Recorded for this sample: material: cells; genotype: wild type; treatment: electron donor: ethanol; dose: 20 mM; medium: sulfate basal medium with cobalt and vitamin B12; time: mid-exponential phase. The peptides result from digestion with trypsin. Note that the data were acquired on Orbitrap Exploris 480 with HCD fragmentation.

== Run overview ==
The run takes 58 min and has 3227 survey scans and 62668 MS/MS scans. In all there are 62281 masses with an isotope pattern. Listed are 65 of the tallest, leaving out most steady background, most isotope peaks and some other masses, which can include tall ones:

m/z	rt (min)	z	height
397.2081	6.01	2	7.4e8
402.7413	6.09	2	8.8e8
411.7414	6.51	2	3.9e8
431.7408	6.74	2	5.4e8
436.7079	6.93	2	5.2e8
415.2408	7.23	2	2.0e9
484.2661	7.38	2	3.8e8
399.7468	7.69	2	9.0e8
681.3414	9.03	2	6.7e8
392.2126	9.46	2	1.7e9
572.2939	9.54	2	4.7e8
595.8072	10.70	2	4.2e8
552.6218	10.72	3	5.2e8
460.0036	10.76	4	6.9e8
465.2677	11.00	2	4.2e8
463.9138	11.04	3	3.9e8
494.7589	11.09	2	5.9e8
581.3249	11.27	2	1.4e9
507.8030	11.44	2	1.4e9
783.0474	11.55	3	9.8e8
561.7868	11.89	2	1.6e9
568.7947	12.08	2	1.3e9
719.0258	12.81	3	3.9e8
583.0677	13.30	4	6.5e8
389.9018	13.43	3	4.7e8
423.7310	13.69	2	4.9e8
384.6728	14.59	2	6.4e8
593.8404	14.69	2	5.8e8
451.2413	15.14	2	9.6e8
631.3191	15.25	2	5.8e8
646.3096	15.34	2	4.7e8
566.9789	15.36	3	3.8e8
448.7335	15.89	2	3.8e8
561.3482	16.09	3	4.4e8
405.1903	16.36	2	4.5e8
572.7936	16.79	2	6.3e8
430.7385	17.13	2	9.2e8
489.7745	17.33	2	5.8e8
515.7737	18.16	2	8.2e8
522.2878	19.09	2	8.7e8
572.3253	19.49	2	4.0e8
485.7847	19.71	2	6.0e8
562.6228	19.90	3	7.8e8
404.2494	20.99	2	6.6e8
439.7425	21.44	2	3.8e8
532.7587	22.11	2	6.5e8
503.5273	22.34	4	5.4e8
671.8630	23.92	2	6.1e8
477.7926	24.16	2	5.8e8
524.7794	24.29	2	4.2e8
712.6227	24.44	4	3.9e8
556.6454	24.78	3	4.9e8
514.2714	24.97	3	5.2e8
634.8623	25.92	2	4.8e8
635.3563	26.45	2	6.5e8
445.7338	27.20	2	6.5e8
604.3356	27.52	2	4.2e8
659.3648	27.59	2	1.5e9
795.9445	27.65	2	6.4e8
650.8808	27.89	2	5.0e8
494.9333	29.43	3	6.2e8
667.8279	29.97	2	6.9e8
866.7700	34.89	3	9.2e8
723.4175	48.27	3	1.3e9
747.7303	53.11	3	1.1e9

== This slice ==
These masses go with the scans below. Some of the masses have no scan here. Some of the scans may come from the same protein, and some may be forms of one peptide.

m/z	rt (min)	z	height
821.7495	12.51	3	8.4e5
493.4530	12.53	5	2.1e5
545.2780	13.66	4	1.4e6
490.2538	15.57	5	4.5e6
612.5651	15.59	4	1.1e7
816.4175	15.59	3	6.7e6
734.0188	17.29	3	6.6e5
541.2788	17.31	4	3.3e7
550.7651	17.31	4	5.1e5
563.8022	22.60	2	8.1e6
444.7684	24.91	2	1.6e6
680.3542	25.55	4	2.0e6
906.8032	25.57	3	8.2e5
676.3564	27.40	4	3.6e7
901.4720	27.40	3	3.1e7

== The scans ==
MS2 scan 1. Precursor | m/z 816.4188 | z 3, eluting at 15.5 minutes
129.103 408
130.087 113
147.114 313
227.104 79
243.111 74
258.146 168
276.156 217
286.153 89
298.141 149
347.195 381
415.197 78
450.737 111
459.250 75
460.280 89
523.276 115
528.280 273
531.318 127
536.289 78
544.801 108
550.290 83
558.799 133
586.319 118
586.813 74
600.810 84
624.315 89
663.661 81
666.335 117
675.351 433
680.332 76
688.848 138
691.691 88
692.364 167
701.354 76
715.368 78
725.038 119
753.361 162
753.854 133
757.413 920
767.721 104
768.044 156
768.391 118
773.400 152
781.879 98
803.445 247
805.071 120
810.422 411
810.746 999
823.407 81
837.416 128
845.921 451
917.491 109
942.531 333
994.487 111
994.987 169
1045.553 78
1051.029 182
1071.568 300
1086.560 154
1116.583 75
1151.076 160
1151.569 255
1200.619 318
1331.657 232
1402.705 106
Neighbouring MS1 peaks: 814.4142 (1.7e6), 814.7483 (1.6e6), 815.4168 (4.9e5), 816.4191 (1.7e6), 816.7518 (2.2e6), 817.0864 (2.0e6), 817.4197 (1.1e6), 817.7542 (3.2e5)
Suggested sequence: EREIFKNQAMEEGKPEAIAEK (98%)
Source protein: Elongation factor Ts (tsf, A0A4V0YQI2, Solidesulfovibrio carbinolicus)
Peak annotations: y1-H2O = 129.103, y1-NH3 = 130.087, y1 = 147.114, internal PE = 227.104, internal NQ = 243.111, y2-H2O = 258.146, y2 = 276.156, b2 = 286.153, internal PEA = 298.141, y3 = 347.195, b3 = 415.197, b7-NH3 2+ = 450.737, b7 2+ = 459.250, y4 = 460.280, b8 2+ = 523.276, b4 = 528.280, y5 = 531.318, y10 2+ = 536.289, b9-NH3 2+ = 550.290, b9 2+ = 558.799, y11 2+ = 600.810, b10 2+ = 624.315, y12 2+ = 666.335, b5 = 675.351, b11-NH3 2+ = 680.332, b11 2+ = 688.848, b12 2+ = 753.361, y7 = 757.413, y20 3+ = 773.400, b13 2+ = 781.879, b6 = 803.445, precursor-H2O 3+ = 810.422, precursor-NH3 3+ = 810.746, b14-NH3 2+ = 837.416, b14 2+ = 845.921, b7 = 917.491, y9 = 942.531, b17 2+ = 994.487, b17 2+ 13C = 994.987, b8 = 1045.553, b18 2+ = 1051.029, y10 = 1071.568, b19 2+ = 1086.560, b9 = 1116.583, b20 2+ = 1151.076, b20 2+ 13C = 1151.569, y11 = 1200.619, y12 = 1331.657, y13 = 1402.705

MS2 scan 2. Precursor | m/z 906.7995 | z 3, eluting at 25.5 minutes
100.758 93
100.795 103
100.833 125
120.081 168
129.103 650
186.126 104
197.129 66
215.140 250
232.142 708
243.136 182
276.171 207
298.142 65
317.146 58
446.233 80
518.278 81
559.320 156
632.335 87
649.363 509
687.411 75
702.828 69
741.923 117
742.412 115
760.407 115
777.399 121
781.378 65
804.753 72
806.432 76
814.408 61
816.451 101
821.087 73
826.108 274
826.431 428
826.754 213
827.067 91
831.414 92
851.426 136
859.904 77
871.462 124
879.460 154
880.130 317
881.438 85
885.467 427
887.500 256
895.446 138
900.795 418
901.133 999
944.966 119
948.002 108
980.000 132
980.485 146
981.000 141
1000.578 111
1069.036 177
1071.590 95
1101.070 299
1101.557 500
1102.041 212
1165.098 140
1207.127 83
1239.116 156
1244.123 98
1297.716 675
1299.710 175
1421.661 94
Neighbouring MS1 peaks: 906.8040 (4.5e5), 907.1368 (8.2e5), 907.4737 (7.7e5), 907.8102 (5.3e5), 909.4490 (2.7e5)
Suggested sequence: EIFKNQAM(ox)EEGKPEAIAEKIVDGR (99%)
Source protein: Elongation factor Ts (tsf, A0A4V0YQI2, Solidesulfovibrio carbinolicus)
Peak annotations: F immonium = 120.081, internal GK = 186.126, a2 = 215.140, y2 = 232.142, b2 = 243.136, internal FK = 276.171, internal PEA = 298.142, y4 = 446.233, y5 = 559.320, b5 = 632.335, y12 2+ = 649.363, y6 = 687.411, b12-NH3 2+ = 702.828, y14 2+ = 741.923, b6 = 760.407, y15 2+ = 806.432, b7-NH3 = 814.408, y7 = 816.451, b15 2+ = 859.904, precursor-CH4SO 3+ = 885.467, y8 = 887.500, precursor-H2O 3+ = 900.795, precursor-NH3 3+ = 901.133, y18-CH4SO 2+ = 948.002, y18 2+ = 980.000, y9 = 1000.578, y21 2+ = 1165.098, b22 2+ = 1244.123, y12 = 1297.716, b12 = 1421.661

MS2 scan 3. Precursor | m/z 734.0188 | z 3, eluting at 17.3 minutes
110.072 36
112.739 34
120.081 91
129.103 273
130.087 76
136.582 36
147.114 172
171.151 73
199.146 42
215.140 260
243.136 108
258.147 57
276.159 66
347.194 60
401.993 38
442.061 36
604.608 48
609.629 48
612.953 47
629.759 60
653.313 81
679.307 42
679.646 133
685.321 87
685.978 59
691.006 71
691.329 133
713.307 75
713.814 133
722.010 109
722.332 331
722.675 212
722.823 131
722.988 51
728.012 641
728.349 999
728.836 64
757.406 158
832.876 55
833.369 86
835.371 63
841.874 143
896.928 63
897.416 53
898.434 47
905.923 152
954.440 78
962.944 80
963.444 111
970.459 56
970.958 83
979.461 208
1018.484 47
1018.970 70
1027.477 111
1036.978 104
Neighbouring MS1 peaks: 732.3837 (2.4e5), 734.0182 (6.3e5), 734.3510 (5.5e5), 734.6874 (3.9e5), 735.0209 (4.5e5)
Against scan 1, the neutral mass is about 247.20 Da lighter. Shared peaks include scan 1's y1, y2, y3 and y7. Moved by the same mass, divided by the ion's charge: scan 1's b12 2+ to 629.759 (b10 2+ here), b14 2+ to 722.332 (b12 2+ here), b19 2+ to 962.944 (b17 2+ here), b20 2+ to 1027.477 (b18 2+ here), y20 3+ to 691.006 (y18 3+ here).
Suggested sequence: EIFKNQAMEEGKPEAIAEK, carrying a calcium ion in place of two protons (+37.947 Da) at an undetermined site (90%)
Source protein: Elongation factor Ts (tsf, A0A4V0YQI2, Solidesulfovibrio carbinolicus)
Peak annotations: F immonium = 120.081, y1-H2O = 129.103, y1-NH3 = 130.087, y1 = 147.114, a2 = 215.140, b2 = 243.136, y2-H2O = 258.147, y2 = 276.159, y3 = 347.194, b10 2+ = 629.759, y17 3+ = 653.313, y18 3+ = 691.006, b12-H2O 2+ = 713.307, b12-NH3 2+ = 713.814, b12 2+ = 722.332, precursor-H2O 3+ = 728.012, precursor-NH3 3+ = 728.349, y7 = 757.406, y15-H2O 2+ = 832.876, y15-NH3 2+ = 833.369, b14 2+ = 835.371, y15 2+ = 841.874, y16-H2O 2+ = 896.928, y16-NH3 2+ = 897.416, y16 2+ = 905.923, b17-NH3 2+ = 954.440, b17 2+ = 962.944, b17 2+ 13C = 963.444, y17-H2O 2+ = 970.459, y17-NH3 2+ = 970.958, y17 2+ = 979.461, b18-H2O 2+ = 1018.484, b18-NH3 2+ = 1018.970, b18 2+ = 1027.477

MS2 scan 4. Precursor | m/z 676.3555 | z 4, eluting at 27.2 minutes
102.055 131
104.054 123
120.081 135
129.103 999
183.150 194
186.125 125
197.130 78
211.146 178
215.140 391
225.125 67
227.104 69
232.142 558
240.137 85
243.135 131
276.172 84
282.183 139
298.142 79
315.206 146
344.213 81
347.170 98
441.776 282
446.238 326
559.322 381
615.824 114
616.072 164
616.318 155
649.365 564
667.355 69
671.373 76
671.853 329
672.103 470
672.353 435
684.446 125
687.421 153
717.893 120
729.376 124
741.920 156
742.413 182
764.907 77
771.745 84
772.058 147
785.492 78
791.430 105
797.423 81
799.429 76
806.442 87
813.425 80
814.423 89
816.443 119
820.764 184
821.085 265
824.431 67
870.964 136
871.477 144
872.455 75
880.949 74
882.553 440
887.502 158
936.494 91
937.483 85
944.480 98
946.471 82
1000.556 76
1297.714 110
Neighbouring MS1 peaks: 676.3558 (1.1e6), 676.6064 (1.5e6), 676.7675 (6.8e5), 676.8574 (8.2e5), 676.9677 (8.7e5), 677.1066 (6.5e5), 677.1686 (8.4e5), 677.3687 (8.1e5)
Relative to scan 2, the neutral mass is about 15.98 Da lighter. Shared peaks include scan 2's y4, y5, y6, y8, y12, y12 2+, y14 2+ and y15 2+.
Suggested sequence: EIFKNQAMEEGKPEAIAEKIVDGR (99%)
Source protein: Elongation factor Ts (tsf, A0A4V0YQI2, Solidesulfovibrio carbinolicus)
Peak annotations: a1 = 102.055, M immonium = 104.054, F immonium = 120.081, internal GK = 186.125, a2 = 215.140, b2-H2O = 225.125, internal PE = 227.104, y2 = 232.142, b2 = 243.135, internal FK = 276.172, internal PEA = 298.142, y6 2+ = 344.213, y3 = 347.170, y4 = 446.238, y5 = 559.322, y22 4+ = 615.824, y22 4+ 13C = 616.072, y22 4+ 13C2 = 616.318, y12 2+ = 649.365, precursor-H2O 4+ = 671.853, precursor-NH3 4+ = 672.103, precursor-NH3 4+ 13C = 672.353, y6 = 687.421, y14 2+ = 741.920, y21 3+ = 771.745, y7-NH3 = 799.429, y15 2+ = 806.442, b7-H2O = 813.425, b7-NH3 = 814.423, y22 3+ = 820.764, b22 3+ = 824.431, y16 2+ = 870.964, y8 = 887.502, y17 2+ = 936.494, b8-H2O = 944.480, y12 = 1297.714

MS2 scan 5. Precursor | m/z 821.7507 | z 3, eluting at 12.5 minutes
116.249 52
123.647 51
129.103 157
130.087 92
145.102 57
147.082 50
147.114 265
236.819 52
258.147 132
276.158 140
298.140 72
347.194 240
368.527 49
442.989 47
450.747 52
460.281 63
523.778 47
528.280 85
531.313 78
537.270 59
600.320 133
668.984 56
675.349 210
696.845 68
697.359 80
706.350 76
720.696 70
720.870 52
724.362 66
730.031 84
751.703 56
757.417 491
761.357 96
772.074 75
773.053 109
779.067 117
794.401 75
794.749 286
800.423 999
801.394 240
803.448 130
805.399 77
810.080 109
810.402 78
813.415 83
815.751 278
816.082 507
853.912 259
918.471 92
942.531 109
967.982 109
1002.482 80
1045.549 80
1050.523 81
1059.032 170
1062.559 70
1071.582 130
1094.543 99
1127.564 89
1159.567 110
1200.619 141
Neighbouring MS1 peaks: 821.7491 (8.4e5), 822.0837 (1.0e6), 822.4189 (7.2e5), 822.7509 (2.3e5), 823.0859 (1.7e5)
Relative to scan 1, the neutral mass is about 16.00 Da heavier. Recurring here: scan 1's y2, y3, y4, y5, y7, y9, y10 and y11. Shifted by that mass, divided by the ion's charge: that scan's b11 2+ to 696.845, b12 2+ to 761.357, b14 2+ to 853.912, b17 2+ to 1002.482, b18 2+ to 1059.032.
Suggested sequence: EREIFKNQAM(ox)EEGKPEAIAEK (99%)
Source protein: Elongation factor Ts (tsf, A0A4V0YQI2, Solidesulfovibrio carbinolicus)
Peak annotations: y1-H2O = 129.103, y1-NH3 = 130.087, y1 = 147.114, y2-H2O = 258.147, y2 = 276.158, internal PEA = 298.140, y3 = 347.194, y4 = 460.281, b4 = 528.280, y5 = 531.313, b5 = 675.349, b11 2+ = 696.845, y7 = 757.417, b12 2+ = 761.357, b6 = 803.448, precursor-H2O 3+ = 815.751, precursor-NH3 3+ = 816.082, b14 2+ = 853.912, y9 = 942.531, b17 2+ = 1002.482, b8 = 1045.549, b18-NH3 2+ = 1050.523, b18 2+ = 1059.032, y10 = 1071.582, b19 2+ = 1094.543, y11 = 1200.619

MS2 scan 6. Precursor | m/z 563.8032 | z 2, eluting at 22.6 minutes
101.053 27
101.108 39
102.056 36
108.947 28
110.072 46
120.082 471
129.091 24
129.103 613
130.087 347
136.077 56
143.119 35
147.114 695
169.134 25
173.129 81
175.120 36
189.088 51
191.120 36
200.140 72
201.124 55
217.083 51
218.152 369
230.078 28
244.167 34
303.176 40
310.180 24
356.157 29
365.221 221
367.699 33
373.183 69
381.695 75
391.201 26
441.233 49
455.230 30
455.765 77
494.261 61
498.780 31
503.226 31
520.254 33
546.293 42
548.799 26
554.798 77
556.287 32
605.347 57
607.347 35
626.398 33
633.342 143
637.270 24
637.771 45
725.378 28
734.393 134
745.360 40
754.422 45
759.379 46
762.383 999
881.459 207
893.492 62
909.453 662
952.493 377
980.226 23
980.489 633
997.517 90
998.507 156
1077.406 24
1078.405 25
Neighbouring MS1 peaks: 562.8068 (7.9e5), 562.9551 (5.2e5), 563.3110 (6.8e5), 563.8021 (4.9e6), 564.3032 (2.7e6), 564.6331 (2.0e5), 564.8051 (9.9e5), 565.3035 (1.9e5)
Suggested sequence: SERFLEFAK (99%)
Source protein: Elongation factor Ts (tsf, A0A4V0YQI2, Solidesulfovibrio carbinolicus)
Peak annotations: K immonium = 101.108, E immonium = 102.056, F immonium = 120.082, y1-H2O = 129.103, y1-NH3 = 130.087, y1 = 147.114, a2 = 189.088, y2-H2O = 200.140, y2-NH3 = 201.124, b2 = 217.083, y2 = 218.152, b3-NH3 = 356.157, y3 = 365.221, b3 = 373.183, b6 2+ = 381.695, b7 2+ = 455.230, y7 2+ = 455.765, y4 = 494.261, b4-NH3 = 503.226, b4 = 520.254, precursor-H2O 2+ = 554.798, a5 = 605.347, y5 = 607.347, b5 = 633.342, b6-NH3 = 745.360, y6 = 754.422, b6 = 762.383, a7 = 881.459, y7-NH3 = 893.492, b7 = 909.453, a8 = 952.493, b8 = 980.489

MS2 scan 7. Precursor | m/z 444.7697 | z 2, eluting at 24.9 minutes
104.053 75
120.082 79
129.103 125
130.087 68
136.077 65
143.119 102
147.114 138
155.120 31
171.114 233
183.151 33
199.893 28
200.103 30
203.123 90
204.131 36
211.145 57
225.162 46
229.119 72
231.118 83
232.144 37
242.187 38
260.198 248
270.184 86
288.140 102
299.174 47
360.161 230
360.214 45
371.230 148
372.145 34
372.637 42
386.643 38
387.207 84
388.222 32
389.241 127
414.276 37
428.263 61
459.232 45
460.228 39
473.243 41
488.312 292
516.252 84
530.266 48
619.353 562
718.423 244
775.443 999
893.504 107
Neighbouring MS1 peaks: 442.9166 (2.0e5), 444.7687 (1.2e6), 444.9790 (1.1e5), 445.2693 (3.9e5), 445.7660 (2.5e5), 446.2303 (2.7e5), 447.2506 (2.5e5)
Suggested sequence: LGVMVEIK (99%)
Source protein: Elongation factor Ts (tsf, A0A4V0YQI2, Solidesulfovibrio carbinolicus)
Peak annotations: M immonium = 104.053, y1-H2O = 129.103, y1-NH3 = 130.087, a2 = 143.119, y1 = 147.114, b2 = 171.114, internal VM-CO = 203.123, internal VE = 229.119, internal VM = 231.118, a3 = 242.187, y2 = 260.198, b3 = 270.184, internal GVM = 288.140, internal MVE = 360.161, y3-H2O = 371.230, internal GVMV = 387.207, y7 2+ = 388.222, y3 = 389.241, internal VMVE = 459.232, internal MVEI = 473.243, y4 = 488.312, y5 = 619.353, y6 = 718.423, y7 = 775.443

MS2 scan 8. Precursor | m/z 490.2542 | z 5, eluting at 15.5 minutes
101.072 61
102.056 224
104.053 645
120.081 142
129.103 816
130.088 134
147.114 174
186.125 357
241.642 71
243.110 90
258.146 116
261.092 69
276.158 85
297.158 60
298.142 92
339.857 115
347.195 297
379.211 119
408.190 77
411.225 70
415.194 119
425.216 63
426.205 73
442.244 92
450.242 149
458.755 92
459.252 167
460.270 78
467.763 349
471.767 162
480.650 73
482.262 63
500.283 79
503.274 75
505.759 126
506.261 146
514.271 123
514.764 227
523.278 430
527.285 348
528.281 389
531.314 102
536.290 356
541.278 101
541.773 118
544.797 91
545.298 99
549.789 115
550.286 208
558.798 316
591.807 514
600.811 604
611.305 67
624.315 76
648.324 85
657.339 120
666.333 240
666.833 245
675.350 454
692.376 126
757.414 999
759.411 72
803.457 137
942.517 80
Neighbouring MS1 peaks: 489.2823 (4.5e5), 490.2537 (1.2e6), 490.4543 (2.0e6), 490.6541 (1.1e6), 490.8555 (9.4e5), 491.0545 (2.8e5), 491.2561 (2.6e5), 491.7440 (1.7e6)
The same neutral mass as scan 1, in a different charge state and at about the same time. The peaks in common include scan 1's y1, y2, y3, y5, y7, y10 2+, y11 2+ and y12 2+.
Suggested sequence: EREIFKNQAMEEGKPEAIAEK (99%)
Source protein: Elongation factor Ts (tsf, A0A4V0YQI2, Solidesulfovibrio carbinolicus)
Peak annotations: Q immonium = 101.072, a1 = 102.056, M immonium = 104.053, F immonium = 120.081, y1-H2O = 129.103, y1-NH3 = 130.088, y1 = 147.114, internal GK = 186.125, internal NQ = 243.110, y2-H2O = 258.146, internal ME = 261.092, y2 = 276.158, internal PEA = 298.142, y3 = 347.195, y7 2+ = 379.211, internal PEAI = 411.225, b3 = 415.194, internal KNQA = 442.244, b7-H2O 2+ = 450.242, b7 2+ = 459.252, y9 2+ = 471.767, internal PEAIA = 482.262, a4 = 500.283, b8-H2O 2+ = 514.271, b8-NH3 2+ = 514.764, b8 2+ = 523.278, y10-H2O 2+ = 527.285, b4 = 528.281, y5 = 531.314, y10 2+ = 536.290, b9-H2O 2+ = 549.789, b9-NH3 2+ = 550.286, b9 2+ = 558.798, y11-H2O 2+ = 591.807, y11 2+ = 600.811, internal PEAIAE = 611.305, b10 2+ = 624.315, b5-H2O = 657.339, y12 2+ = 666.333, y12 2+ 13C = 666.833, b5 = 675.350, y7 = 757.414

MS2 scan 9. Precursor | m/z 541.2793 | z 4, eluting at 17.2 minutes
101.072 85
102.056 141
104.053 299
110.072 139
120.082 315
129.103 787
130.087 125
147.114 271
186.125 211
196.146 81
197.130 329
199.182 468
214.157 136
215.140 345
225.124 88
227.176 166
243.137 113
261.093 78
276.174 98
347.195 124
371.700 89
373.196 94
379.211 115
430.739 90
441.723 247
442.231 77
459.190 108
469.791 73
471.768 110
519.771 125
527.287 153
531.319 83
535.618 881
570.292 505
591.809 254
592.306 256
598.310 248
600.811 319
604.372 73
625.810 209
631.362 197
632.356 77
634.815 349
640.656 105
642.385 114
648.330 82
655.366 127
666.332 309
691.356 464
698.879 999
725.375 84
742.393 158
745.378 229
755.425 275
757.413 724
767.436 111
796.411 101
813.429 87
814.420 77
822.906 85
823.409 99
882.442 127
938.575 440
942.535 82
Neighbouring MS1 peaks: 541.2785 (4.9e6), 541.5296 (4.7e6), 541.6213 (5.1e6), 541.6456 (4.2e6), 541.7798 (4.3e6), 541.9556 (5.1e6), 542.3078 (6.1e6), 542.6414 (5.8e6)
Against scan 3, the neutral mass is about 37.95 Da lighter. Recurring here: that scan's b2, y1, y3 and y7. Moved by the same mass, divided by the ion's charge: scan 3's y15 2+ to 822.906, y17 3+ to 640.656.
Suggested sequence: EIFKNQAMEEGKPEAIAEK (99%)
Source protein: Elongation factor Ts (tsf, A0A4V0YQI2, Solidesulfovibrio carbinolicus)
Peak annotations: Q immonium = 101.072, a1 = 102.056, M immonium = 104.053, F immonium = 120.082, y1-H2O = 129.103, y1-NH3 = 130.087, y1 = 147.114, a2 = 215.140, b2-H2O = 225.124, b2 = 243.137, y3 = 347.195, b6-H2O 2+ = 371.700, y7 2+ = 379.211, y9 2+ = 471.768, y10-H2O 2+ = 527.287, y5 = 531.319, y11-H2O 2+ = 591.809, y11-NH3 2+ = 592.306, y11 2+ = 600.811, y17 3+ = 640.656, y12 2+ = 666.332, b6-H2O = 742.393, y7 = 757.413, b7-H2O = 813.429, b7-NH3 = 814.420, y15 2+ = 822.906, y15 2+ 13C = 823.409, y9 = 942.535

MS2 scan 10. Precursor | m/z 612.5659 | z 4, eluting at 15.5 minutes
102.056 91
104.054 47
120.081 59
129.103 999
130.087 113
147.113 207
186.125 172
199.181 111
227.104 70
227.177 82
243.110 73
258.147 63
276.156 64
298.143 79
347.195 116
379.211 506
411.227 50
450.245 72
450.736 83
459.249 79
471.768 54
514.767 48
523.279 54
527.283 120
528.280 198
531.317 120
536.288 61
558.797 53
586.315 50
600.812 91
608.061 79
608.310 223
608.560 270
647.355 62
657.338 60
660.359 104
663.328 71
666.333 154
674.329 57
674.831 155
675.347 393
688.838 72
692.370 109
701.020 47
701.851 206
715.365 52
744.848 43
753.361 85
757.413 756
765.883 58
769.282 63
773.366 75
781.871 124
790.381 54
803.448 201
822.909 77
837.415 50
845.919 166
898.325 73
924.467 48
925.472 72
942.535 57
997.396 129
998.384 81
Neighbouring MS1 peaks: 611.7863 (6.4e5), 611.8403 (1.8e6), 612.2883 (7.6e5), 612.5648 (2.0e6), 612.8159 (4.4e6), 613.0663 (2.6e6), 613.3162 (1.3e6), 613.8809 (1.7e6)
Same neutral mass as scan 1, in a different charge state and at about the same time. The peaks in common include that scan's y2, y3, y5, y7, y9, y10 2+, y11 2+ and y12 2+.
Suggested sequence: EREIFKNQAMEEGKPEAIAEK (99%)
Source protein: Elongation factor Ts (tsf, A0A4V0YQI2, Solidesulfovibrio carbinolicus)
Peak annotations: a1 = 102.056, M immonium = 104.054, F immonium = 120.081, y1-H2O = 129.103, y1-NH3 = 130.087, y1 = 147.113, internal GK = 186.125, internal PE = 227.104, internal NQ = 243.110, y2-H2O = 258.147, y2 = 276.156, internal PEA = 298.143, y3 = 347.195, y7 2+ = 379.211, internal PEAI = 411.227, b7-H2O 2+ = 450.245, b7-NH3 2+ = 450.736, b7 2+ = 459.249, y9 2+ = 471.768, b8-NH3 2+ = 514.767, b8 2+ = 523.279, y10-H2O 2+ = 527.283, b4 = 528.280, y5 = 531.317, y10 2+ = 536.288, b9 2+ = 558.797, y11 2+ = 600.812, precursor-H2O 4+ = 608.061, precursor-NH3 4+ = 608.310, precursor-NH3 4+ 13C = 608.560, a5 = 647.355, b5-H2O = 657.338, y6 = 660.359, b17 3+ = 663.328, y12 2+ = 666.333, b5 = 675.347, b11 2+ = 688.838, b18 3+ = 701.020, y13 2+ = 701.851, b12-NH3 2+ = 744.848, b12 2+ = 753.361, y7 = 757.413, y14 2+ = 765.883, b13-NH3 2+ = 773.366, b13 2+ = 781.871, b6 = 803.448, y15 2+ = 822.909, b14 2+ = 845.919, y9 = 942.535

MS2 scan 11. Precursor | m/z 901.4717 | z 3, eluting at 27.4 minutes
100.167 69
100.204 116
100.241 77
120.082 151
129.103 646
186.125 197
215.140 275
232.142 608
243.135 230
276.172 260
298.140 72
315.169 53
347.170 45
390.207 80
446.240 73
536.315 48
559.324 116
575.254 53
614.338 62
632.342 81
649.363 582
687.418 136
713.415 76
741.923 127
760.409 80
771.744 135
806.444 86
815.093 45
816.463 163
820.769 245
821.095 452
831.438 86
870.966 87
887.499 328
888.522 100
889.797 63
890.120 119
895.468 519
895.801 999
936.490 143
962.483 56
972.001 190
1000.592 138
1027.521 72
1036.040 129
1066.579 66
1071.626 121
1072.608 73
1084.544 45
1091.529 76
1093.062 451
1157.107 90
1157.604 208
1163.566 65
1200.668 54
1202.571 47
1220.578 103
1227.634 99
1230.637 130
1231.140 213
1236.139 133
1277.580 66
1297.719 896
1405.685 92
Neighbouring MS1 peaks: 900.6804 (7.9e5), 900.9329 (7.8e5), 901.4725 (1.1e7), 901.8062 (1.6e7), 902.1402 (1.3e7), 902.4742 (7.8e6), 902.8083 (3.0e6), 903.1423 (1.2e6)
Same neutral mass as scan 4, in a different charge state and at about the same time. Shared peaks include scan 4's y8, y12, y12 2+, y14 2+, y15 2+, y16 2+, y17 2+ and y21 3+.
Suggested sequence: EIFKNQAMEEGKPEAIAEKIVDGR (99%)
Source protein: Elongation factor Ts (tsf, A0A4V0YQI2, Solidesulfovibrio carbinolicus)
Peak annotations: F immonium = 120.082, internal GK = 186.125, a2 = 215.140, y2 = 232.142, b2 = 243.135, internal FK = 276.172, internal PEA = 298.140, internal EGK = 315.169, y3 = 347.170, b3 = 390.207, y4 = 446.240, y10 2+ = 536.315, y5 = 559.324, b5-H2O = 614.338, b5 = 632.342, y12 2+ = 649.363, y6 = 687.418, y13 2+ = 713.415, y14 2+ = 741.923, b6 = 760.409, y21 3+ = 771.744, y15 2+ = 806.444, y7 = 816.463, b7 = 831.438, y16 2+ = 870.966, y8 = 887.499, precursor-H2O 3+ = 895.468, precursor-NH3 3+ = 895.801, y17 2+ = 936.490, b8 = 962.483, y18 2+ = 972.001, y9 = 1000.592, y19-NH3 2+ = 1027.521, y19 2+ = 1036.040, y10 = 1071.626, y20-NH3 2+ = 1084.544, b9 = 1091.529, y20 2+ = 1093.062, y21 2+ = 1157.107, y21 2+ 13C = 1157.604, y11 = 1200.668, b10-H2O = 1202.571, b10 = 1220.578, b22-NH3 2+ = 1227.634, y22 2+ = 1230.637, y22 2+ 13C = 1231.140, b22 2+ = 1236.139, b11 = 1277.580, y12 = 1297.719, b12 = 1405.685

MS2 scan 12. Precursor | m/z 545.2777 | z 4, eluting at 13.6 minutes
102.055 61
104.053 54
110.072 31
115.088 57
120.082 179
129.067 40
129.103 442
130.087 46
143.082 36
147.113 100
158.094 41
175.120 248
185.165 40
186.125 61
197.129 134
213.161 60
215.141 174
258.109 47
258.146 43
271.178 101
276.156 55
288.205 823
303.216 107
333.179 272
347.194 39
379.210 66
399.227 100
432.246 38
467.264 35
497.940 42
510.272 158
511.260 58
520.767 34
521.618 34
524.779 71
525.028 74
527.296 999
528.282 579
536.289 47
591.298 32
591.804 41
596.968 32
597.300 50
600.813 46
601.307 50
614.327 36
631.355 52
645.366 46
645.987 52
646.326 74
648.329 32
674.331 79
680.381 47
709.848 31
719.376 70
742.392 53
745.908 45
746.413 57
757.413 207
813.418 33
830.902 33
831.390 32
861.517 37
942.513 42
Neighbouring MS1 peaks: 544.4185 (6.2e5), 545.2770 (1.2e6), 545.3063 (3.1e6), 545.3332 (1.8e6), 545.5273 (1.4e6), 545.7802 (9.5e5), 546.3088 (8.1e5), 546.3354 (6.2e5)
Relative to scan 9, this peptide measures about 15.99 Da heavier. Shared peaks include that scan's y1, y3, y7, y7 2+ and y11 2+. Shifted by that mass, divided by the ion's charge: scan 9's y12 2+ to 674.331, y15 2+ to 830.902, y17 3+ to 645.987.
Suggested sequence: EIFKNQAM(ox)EEGKPEAIAEK (99%)
Source protein: Elongation factor Ts (tsf, A0A4V0YQI2, Solidesulfovibrio carbinolicus)
Peak annotations: a1 = 102.055, M immonium = 104.053, F immonium = 120.082, y1-H2O = 129.103, y1-NH3 = 130.087, y1 = 147.113, a2 = 215.141, y2-H2O = 258.146, y2 = 276.156, y3 = 347.194, y7 2+ = 379.210, y10 2+ = 536.289, y11-H2O 2+ = 591.804, y16 3+ = 596.968, y16 3+ 13C = 597.300, y11 2+ = 600.813, b5-H2O = 614.327, y17 3+ = 645.987, y17 3+ 13C = 646.326, y12 2+ = 674.331, y13 2+ = 709.848, b6-H2O = 742.392, y7 = 757.413, y15 2+ = 830.902

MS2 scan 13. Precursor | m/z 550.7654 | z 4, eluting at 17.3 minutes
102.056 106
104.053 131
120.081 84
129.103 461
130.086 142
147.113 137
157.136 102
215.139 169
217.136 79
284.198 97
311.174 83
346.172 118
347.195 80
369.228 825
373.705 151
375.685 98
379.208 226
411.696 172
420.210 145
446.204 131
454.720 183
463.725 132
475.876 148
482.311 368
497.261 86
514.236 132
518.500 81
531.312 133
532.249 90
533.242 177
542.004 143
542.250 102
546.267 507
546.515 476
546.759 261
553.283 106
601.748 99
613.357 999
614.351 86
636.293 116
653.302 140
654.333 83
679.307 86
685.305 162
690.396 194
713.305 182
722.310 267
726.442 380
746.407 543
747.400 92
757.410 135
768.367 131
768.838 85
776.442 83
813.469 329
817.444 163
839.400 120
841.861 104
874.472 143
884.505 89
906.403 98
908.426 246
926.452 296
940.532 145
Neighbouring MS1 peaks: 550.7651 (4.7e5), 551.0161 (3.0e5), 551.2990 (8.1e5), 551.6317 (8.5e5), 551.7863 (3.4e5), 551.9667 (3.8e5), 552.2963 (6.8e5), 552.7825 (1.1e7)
Same neutral mass as scan 3, at another charge and at about the same time. A modification may sit on another residue here, which would move the fragments between the two sites. Shared peaks include that scan's y1, y3, y7, y15 2+ and y17 3+.
Suggested sequence: EIFKNQAMEEGKPEAIAEK and a calcium ion in place of two protons (+37.947 Da), position not fixed by the fragments (90%)
Source protein: Elongation factor Ts (tsf, A0A4V0YQI2, Solidesulfovibrio carbinolicus)
Peak annotations: a1 = 102.056, M immonium = 104.053, F immonium = 120.081, y1-H2O = 129.103, y1-NH3 = 130.086, y1 = 147.113, a2 = 215.139, y3 = 347.195, y7 2+ = 379.208, b13 3+ = 514.236, y18 4+ = 518.500, y5 = 531.312, b9 2+ = 546.267, precursor-NH3 4+ = 546.515, y17 3+ = 653.302, y12 2+ = 685.305, b12-H2O 2+ = 713.305, b12 2+ = 722.310, y7 = 757.410, y15 2+ = 841.861

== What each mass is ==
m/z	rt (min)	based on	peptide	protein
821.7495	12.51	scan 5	EREIFKNQAM(ox)EEGKPEAIAEK	tsf
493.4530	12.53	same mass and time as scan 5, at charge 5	EREIFKNQAM(ox)EEGKPEAIAEK	tsf
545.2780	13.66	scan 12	EIFKNQAM(ox)EEGKPEAIAEK	tsf
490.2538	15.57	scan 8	EREIFKNQAMEEGKPEAIAEK	tsf
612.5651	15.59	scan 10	EREIFKNQAMEEGKPEAIAEK	tsf
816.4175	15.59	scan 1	EREIFKNQAMEEGKPEAIAEK	tsf
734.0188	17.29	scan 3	EIFKNQAMEEGKPEAIAEK with a calcium ion in place of two protons (+37.947 Da); the site is not settled	tsf
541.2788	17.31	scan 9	EIFKNQAMEEGKPEAIAEK	tsf
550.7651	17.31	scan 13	EIFKNQAMEEGKPEAIAEK, carrying a calcium ion in place of two protons (+37.947 Da) at an undetermined site	tsf
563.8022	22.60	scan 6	SERFLEFAK	tsf
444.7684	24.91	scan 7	LGVMVEIK	tsf
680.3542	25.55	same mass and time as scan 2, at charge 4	EIFKNQAM(ox)EEGKPEAIAEKIVDGR	tsf
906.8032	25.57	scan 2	EIFKNQAM(ox)EEGKPEAIAEKIVDGR	tsf
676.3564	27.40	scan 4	EIFKNQAMEEGKPEAIAEKIVDGR	tsf
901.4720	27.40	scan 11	EIFKNQAMEEGKPEAIAEKIVDGR	tsf

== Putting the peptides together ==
- Scans 1, 2, 3, 4, 5, 6, 7, 8, 9, 10, 11, 12 and 13: 5 peptides of Elongation factor Ts (tsf, A0A4V0YQI2, Solidesulfovibrio carbinolicus). These scans cover residues 72-79, 88-96 and 123-148 of its 200 residues.